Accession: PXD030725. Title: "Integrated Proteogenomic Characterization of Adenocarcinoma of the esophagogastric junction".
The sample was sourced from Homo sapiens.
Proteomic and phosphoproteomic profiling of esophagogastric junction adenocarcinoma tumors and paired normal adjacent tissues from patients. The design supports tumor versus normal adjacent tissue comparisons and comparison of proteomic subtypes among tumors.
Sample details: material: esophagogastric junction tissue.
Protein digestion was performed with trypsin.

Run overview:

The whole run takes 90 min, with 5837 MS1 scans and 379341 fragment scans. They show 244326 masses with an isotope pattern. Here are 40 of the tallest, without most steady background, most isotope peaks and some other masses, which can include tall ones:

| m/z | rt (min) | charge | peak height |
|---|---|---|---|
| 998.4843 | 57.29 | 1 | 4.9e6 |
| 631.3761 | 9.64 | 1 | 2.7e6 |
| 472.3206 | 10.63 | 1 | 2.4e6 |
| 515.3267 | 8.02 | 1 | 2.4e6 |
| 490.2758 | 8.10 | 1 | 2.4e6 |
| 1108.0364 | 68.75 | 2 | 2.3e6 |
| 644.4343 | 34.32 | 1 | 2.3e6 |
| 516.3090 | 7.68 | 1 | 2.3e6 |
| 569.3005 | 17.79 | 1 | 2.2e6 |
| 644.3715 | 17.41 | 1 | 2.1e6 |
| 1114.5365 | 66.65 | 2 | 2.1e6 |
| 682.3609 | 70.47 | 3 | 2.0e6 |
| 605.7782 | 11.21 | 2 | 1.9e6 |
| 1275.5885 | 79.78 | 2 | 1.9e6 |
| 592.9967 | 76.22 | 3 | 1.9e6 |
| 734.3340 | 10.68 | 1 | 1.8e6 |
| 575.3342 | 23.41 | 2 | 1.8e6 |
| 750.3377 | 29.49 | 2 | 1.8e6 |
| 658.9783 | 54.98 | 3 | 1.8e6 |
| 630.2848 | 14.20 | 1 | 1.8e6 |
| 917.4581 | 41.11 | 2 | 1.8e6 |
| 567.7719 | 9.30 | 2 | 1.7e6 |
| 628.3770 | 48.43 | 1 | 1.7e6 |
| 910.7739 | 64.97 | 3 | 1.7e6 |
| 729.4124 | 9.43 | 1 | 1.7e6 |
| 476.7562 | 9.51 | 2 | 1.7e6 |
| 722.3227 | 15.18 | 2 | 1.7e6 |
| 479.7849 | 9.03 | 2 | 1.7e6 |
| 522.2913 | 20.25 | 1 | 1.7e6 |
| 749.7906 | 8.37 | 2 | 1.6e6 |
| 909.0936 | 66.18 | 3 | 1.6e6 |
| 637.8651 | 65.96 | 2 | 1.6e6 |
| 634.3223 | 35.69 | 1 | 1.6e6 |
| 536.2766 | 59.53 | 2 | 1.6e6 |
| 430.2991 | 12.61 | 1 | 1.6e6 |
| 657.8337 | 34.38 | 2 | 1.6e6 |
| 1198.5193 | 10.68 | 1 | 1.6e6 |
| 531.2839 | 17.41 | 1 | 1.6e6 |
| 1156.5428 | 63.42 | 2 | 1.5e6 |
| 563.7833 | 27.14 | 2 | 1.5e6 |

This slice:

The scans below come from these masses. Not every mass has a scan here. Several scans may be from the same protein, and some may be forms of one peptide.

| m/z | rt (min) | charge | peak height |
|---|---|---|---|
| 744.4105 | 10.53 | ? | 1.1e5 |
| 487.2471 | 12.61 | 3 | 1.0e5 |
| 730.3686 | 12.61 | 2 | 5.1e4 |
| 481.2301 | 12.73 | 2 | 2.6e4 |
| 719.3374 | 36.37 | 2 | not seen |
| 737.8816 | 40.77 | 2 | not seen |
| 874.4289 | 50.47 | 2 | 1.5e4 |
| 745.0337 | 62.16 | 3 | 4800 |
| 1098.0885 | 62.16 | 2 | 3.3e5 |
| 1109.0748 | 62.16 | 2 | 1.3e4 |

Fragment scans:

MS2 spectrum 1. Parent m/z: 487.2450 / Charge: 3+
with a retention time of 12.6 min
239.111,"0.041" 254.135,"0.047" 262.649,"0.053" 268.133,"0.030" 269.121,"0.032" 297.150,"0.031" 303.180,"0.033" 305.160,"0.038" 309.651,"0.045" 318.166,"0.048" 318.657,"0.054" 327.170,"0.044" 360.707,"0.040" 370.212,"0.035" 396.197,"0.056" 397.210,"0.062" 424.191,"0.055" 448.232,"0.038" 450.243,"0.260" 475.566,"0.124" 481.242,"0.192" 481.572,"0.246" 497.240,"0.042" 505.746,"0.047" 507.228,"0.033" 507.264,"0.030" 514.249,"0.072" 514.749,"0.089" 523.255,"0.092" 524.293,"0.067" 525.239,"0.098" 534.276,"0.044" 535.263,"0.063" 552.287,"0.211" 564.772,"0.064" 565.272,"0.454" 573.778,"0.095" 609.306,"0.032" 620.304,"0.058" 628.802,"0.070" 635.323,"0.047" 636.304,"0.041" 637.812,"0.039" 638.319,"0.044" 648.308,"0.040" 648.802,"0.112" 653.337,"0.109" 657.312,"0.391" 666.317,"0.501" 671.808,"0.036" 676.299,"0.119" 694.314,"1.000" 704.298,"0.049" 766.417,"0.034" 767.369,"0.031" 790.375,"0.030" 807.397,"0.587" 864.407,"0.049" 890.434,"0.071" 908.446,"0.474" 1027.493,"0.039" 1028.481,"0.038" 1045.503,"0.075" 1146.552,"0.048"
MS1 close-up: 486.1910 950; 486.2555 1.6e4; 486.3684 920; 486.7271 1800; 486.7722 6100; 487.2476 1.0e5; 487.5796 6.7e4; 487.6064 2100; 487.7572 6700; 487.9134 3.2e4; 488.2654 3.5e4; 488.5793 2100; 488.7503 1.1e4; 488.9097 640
Labelled peaks: internal TH = 239.111 | b5-NH3²⁺ = 268.133 | y2 = 303.180 | b6-H2O²⁺ = 318.166 | b6-NH3²⁺ = 318.657 | b6²⁺ = 327.170 | internal GQTH = 424.191 | b8²⁺ = 448.232 | y3 = 450.243 | p-H2O³⁺ = 481.242 | p-NH3³⁺ = 481.572 | b9-NH3²⁺ = 497.240 | b9²⁺ = 505.746 | y8-H2O²⁺ = 514.249 | y8-H2O²⁺ 13C = 514.749 | y8²⁺ = 523.255 | a5 = 524.293 | b5-H2O = 534.276 | b5-NH3 = 535.263 | b5 = 552.287 | y9-H2O²⁺ = 564.772 | y4 = 565.272 | y9²⁺ = 573.778 | y10-H2O²⁺ = 628.802 | b6-H2O = 635.323 | b6-NH3 = 636.304 | y10²⁺ = 637.812 | y10²⁺ 13C = 638.319 | b6 = 653.337 | y11-H2O²⁺ = 657.312 | y11²⁺ = 666.317 | y5-H2O = 676.299 | y5 = 694.314 | b7 = 766.417 | y6-NH3 = 790.375 | y6 = 807.397 | y7-H2O = 890.434 | y7 = 908.446 | y8-H2O = 1027.493 | y8-NH3 = 1028.481 | y8 = 1045.503 | y9 = 1146.552
What it could be:
- KGQTHTLEDFQR (very high)
Protein: 3-hydroxyacyl-CoA dehydrogenase type-2 (HSD17B10, Q99714)

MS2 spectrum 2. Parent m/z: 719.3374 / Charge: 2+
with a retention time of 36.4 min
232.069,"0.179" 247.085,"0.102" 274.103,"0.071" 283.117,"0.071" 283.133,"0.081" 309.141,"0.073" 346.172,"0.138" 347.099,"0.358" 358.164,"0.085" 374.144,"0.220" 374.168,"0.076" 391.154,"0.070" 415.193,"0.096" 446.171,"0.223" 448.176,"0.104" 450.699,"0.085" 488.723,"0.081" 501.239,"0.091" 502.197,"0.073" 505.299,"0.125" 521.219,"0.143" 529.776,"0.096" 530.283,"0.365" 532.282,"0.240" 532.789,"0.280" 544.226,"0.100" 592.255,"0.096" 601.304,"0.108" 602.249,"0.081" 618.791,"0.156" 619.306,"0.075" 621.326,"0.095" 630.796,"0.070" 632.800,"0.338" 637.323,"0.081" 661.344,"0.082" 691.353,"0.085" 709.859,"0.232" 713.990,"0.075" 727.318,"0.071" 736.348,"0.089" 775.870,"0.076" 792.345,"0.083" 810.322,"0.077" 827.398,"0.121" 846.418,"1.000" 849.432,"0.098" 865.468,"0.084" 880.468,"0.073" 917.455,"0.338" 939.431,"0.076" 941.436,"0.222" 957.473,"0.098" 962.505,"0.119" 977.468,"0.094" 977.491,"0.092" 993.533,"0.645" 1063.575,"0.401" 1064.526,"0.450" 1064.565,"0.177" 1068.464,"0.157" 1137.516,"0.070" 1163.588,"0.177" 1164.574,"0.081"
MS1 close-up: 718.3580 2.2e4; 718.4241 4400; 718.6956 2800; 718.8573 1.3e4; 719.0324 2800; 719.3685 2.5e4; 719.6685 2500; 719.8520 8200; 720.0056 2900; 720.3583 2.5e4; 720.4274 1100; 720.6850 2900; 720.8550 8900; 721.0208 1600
Labelled peaks: a2 = 247.085 | b3 = 374.144 | y8-NH3²⁺ = 415.193 | b4 = 521.219 | b5 = 592.255 | y8 = 846.418 | y9 = 917.455 | y10 = 1064.526 | y11 = 1163.588
What it could be:
- NC(+57.02)VFAPADVTSEK (moderate)
Protein: 3-hydroxyacyl-CoA dehydrogenase type-2 (HSD17B10, Q99714), if the peptide is right

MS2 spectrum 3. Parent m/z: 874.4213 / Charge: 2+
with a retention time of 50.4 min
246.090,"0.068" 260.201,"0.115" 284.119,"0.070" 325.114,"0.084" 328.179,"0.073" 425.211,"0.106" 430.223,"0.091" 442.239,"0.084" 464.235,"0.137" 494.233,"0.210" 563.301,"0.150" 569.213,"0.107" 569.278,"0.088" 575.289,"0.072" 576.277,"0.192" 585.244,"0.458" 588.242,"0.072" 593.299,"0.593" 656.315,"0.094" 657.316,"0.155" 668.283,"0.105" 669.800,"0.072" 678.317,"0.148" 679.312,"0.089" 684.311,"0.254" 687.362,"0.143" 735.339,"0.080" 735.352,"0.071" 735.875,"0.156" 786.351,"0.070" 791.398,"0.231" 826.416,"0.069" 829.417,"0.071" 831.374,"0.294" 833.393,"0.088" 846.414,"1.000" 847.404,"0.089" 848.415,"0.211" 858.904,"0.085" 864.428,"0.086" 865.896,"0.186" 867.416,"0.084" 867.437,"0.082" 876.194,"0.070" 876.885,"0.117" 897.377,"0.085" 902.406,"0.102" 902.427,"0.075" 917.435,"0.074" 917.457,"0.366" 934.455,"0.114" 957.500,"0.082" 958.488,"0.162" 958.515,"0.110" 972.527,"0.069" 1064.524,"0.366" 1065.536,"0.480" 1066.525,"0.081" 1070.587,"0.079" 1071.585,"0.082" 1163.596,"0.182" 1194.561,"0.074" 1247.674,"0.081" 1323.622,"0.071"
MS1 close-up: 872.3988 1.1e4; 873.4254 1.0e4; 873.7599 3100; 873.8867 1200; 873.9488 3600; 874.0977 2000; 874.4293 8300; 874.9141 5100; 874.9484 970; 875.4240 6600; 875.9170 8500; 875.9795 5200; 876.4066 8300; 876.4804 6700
Labelled peaks: b4 = 425.211 | y4 = 464.235 | y5 = 563.301 | b5 = 585.244 | a6 = 656.315 | b6 = 684.311 | b7 = 831.374 | y8 = 846.414 | p-NH3²⁺ = 865.896 | b8 = 902.427 | y9 = 917.457 | y10 = 1064.524 | y10 13C = 1065.536 | y11 = 1163.596 | y12 = 1323.622
What it could be:
- (+26.02)-LGNNC(+57.02)VFAPADVTSEK (high)
Protein: 3-hydroxyacyl-CoA dehydrogenase type-2 (HSD17B10, Q99714)

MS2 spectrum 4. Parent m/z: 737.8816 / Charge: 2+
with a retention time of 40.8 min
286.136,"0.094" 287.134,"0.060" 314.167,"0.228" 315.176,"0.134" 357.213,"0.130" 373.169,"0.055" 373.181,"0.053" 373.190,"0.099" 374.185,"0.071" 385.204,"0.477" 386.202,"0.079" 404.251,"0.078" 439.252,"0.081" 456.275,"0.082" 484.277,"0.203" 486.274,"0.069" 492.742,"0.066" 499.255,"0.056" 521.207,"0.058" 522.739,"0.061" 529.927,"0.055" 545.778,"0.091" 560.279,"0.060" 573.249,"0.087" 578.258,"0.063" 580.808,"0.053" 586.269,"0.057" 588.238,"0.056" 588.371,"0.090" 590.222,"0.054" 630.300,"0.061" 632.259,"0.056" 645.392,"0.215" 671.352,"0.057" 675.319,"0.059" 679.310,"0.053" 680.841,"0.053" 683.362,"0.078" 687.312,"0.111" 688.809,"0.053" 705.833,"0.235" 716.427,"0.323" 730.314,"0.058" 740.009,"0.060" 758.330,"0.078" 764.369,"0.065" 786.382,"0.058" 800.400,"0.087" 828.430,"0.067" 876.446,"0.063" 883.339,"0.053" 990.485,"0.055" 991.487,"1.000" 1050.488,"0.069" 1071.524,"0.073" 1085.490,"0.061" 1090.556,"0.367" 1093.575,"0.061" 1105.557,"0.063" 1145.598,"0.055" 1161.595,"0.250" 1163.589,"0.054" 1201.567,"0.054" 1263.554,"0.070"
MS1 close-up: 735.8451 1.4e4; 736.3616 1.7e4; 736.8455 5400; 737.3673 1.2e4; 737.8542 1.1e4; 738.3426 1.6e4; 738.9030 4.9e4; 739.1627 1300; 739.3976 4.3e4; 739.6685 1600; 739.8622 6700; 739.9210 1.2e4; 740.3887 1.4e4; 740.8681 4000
Labelled peaks: b3 = 314.167 | a4 = 357.213 | b4 = 385.204 | y4 = 404.251 | b5 = 484.277 | y11²⁺ = 545.778 | y6 = 588.371 | y7 = 645.392 | y8 = 716.427 | y9 = 876.446 | y10 = 991.487 | b11 = 1071.524 | y11 = 1090.556 | y12 = 1161.595
What it could be:
- VDVAVN(+0.98)C(+57.02)AGIAVASK (very high)
Protein: 3-hydroxyacyl-CoA dehydrogenase type-2 (HSD17B10, Q99714)

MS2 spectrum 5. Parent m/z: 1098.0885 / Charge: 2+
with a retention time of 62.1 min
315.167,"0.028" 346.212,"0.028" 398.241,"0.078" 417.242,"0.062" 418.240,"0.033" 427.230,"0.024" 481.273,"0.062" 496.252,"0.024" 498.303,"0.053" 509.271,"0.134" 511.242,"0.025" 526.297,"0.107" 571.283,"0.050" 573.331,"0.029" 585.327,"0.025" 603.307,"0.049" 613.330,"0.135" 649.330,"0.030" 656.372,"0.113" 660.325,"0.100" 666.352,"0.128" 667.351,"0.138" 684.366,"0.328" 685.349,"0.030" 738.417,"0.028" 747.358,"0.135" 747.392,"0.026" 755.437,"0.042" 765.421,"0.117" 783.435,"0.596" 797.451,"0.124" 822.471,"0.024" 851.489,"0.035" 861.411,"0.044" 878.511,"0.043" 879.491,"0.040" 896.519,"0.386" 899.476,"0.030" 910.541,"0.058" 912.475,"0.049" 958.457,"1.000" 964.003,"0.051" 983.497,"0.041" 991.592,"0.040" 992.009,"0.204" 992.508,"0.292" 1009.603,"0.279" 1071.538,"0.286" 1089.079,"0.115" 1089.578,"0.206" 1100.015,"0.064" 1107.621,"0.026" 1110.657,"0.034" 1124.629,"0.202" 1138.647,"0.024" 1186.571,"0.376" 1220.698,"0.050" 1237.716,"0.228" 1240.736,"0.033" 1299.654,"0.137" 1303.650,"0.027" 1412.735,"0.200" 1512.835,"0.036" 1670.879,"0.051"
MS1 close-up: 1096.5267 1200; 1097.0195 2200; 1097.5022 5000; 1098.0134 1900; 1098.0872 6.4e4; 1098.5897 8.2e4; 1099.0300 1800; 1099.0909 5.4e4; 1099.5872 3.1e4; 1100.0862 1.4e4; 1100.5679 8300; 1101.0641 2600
Labelled peaks: y3 = 346.212 | b4 = 398.241 | y4 = 417.242 | a6 = 498.303 | b6-NH3 = 509.271 | b6 = 526.297 | y6 = 603.307 | b7 = 613.330 | a8 = 656.372 | y7 = 660.325 | b8-H2O = 666.352 | b8 = 684.366 | y8 = 747.358 | y15-H2O²⁺ = 747.392 | a9 = 755.437 | b9-H2O = 765.421 | b9 = 783.435 | y9 = 861.411 | b10-H2O = 878.511 | b10-NH3 = 879.491 | b10 = 896.519 | y19²⁺ = 899.476 | y10 = 958.457 | y21-NH3²⁺ = 983.497 | b11-H2O = 991.592 | y21²⁺ = 992.009 | y21²⁺ 13C = 992.508 | b11 = 1009.603 | y11 = 1071.538 | p-H2O²⁺ = 1089.079 | p-NH3²⁺ = 1089.578 | b12 = 1124.629 | y12 = 1186.571 | b13-NH3 = 1220.698 | b13 = 1237.716 | y13 = 1299.654 | y14 = 1412.735
What it could be:
- LVGQGASAVLLDLPNSGGEAQAK (very high)
Protein: 3-hydroxyacyl-CoA dehydrogenase type-2 (HSD17B10, Q99714)

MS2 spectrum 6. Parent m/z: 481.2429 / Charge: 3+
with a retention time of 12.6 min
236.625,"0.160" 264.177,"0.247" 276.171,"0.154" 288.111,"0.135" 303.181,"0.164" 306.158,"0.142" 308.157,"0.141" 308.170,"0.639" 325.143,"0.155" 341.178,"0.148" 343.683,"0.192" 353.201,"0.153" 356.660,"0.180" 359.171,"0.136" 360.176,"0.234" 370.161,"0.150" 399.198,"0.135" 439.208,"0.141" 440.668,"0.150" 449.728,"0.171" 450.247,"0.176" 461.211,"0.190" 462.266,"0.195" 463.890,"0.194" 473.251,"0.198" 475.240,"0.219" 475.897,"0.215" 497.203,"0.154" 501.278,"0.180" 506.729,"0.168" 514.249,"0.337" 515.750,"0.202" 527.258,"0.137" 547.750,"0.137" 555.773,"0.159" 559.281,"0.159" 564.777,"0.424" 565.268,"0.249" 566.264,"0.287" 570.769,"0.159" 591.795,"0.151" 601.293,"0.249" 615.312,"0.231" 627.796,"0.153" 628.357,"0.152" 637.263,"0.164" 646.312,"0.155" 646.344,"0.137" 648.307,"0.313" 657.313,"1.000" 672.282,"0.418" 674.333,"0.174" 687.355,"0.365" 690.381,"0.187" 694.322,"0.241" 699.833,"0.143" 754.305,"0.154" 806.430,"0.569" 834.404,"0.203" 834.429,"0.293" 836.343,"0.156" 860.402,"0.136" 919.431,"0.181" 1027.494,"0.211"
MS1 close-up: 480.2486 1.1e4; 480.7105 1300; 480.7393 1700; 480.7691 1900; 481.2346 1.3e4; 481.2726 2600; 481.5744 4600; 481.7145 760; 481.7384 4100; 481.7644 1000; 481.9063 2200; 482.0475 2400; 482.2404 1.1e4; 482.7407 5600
Against scan 1, the neutral mass is about 18.01 Da lighter. Shared peaks include that scan's y2, y3, y4 and y5. Shifted by that mass, divided by the ion's charge: scan 1's y8 to 1027.494, y8²⁺ to 514.249, y9²⁺ to 564.777, y11²⁺ to 657.313.
Labelled peaks: y2 = 303.181 | y3 = 450.247 | p-H2O³⁺ = 475.240 | y8²⁺ = 514.249 | y9-H2O²⁺ = 555.773 | y9²⁺ = 564.777 | y4 = 565.268 | y11-H2O²⁺ = 648.307 | y11²⁺ = 657.313 | y5 = 694.322 | y8 = 1027.494
What it could be:
- KGQTHT(-18.01)LEDFQR (moderate)
Protein: 3-hydroxyacyl-CoA dehydrogenase type-2 (HSD17B10, Q99714), if the peptide is right

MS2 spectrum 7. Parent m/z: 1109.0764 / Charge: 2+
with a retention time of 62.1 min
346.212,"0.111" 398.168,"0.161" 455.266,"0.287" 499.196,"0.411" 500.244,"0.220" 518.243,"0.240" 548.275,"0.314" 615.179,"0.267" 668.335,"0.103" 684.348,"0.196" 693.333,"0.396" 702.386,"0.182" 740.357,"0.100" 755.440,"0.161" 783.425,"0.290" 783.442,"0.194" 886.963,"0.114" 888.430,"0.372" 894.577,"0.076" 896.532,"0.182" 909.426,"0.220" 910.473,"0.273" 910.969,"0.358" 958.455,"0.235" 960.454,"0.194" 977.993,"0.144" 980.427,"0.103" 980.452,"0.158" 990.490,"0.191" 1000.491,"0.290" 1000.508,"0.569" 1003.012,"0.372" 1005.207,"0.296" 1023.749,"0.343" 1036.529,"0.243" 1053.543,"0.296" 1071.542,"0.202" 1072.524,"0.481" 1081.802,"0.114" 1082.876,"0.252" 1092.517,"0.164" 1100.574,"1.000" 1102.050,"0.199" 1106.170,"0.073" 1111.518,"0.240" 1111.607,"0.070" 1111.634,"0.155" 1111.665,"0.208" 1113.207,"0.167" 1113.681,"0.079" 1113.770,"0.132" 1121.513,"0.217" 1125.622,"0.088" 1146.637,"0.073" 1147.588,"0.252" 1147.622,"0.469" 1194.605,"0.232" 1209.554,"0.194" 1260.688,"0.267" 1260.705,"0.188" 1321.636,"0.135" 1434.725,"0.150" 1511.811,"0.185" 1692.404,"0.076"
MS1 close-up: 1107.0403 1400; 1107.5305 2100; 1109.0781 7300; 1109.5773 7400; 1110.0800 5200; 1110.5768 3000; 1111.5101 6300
Labelled peaks: y3 = 346.212 | b5 = 455.266 | b9 = 783.442 | b10 = 896.532 | y19²⁺ = 910.473 | y19²⁺ 13C = 910.969 | y10 = 958.455 | y21²⁺ = 1003.012 | y11-H2O = 1053.543 | y11 = 1071.542 | p-NH3²⁺ = 1100.574 | b12 = 1146.637 | y13 = 1321.636 | y14 = 1434.725
What it could be:
- LVGQGASAVLLDLPNSGGEAQAK plus a sodium ion in place of a proton (+21.982 Da), site not determined (low)
Protein: 3-hydroxyacyl-CoA dehydrogenase type-2 (HSD17B10, Q99714), if the peptide is right

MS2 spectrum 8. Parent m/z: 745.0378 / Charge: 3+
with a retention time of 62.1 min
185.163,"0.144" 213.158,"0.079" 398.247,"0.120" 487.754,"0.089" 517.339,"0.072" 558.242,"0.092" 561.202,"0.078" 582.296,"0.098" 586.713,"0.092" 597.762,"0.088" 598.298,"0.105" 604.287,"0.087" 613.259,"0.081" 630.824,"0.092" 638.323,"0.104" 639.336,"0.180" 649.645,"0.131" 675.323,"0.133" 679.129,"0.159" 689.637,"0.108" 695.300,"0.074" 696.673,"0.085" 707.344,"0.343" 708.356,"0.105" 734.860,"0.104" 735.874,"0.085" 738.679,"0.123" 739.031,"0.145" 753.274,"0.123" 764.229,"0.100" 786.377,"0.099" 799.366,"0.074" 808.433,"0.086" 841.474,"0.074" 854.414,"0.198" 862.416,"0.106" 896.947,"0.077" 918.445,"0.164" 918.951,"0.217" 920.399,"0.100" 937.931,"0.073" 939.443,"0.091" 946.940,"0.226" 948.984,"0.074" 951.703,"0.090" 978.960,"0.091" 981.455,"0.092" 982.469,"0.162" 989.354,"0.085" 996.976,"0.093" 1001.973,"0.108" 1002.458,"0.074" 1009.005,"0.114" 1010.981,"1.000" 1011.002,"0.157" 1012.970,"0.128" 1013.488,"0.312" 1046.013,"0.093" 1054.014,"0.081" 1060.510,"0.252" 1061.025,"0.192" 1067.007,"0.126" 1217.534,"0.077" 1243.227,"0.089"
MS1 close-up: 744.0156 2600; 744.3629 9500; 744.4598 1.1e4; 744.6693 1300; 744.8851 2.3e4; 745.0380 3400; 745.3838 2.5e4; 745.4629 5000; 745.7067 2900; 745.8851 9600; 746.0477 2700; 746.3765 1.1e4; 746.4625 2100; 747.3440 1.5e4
Labelled peaks: no assignments
What it could be: no reliable match

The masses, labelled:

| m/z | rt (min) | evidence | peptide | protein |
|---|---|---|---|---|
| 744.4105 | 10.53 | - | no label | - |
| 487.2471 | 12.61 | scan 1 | KGQTHTLEDFQR | HSD17B10 |
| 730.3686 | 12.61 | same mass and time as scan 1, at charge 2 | KGQTHTLEDFQR | HSD17B10 |
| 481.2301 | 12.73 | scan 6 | KGQTHT(-18.01)LEDFQR (uncertain) | HSD17B10, if the peptide is right |
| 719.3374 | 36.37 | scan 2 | NC(+57.02)VFAPADVTSEK (uncertain) | HSD17B10, if the peptide is right |
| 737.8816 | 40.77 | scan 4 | VDVAVN(+0.98)C(+57.02)AGIAVASK | HSD17B10 |
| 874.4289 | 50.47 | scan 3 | (+26.02)-LGNNC(+57.02)VFAPADVTSEK | HSD17B10 |
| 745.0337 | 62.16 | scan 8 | no label | - |
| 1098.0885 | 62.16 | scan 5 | LVGQGASAVLLDLPNSGGEAQAK | HSD17B10 |
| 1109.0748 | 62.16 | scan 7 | LVGQGASAVLLDLPNSGGEAQAK with a sodium ion in place of a proton (+21.982 Da) (unlocalised) (only a guess) | HSD17B10, if the peptide is right |

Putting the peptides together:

- Scans 1, 3, 4 and 5: 4 peptides of 3-hydroxyacyl-CoA dehydrogenase type-2 (HSD17B10, Q99714). These scans cover residues 30-52, 54-69, 85-99 and 105-116 of its 261 residues. Scans 2, 6 and 7 may belong here too.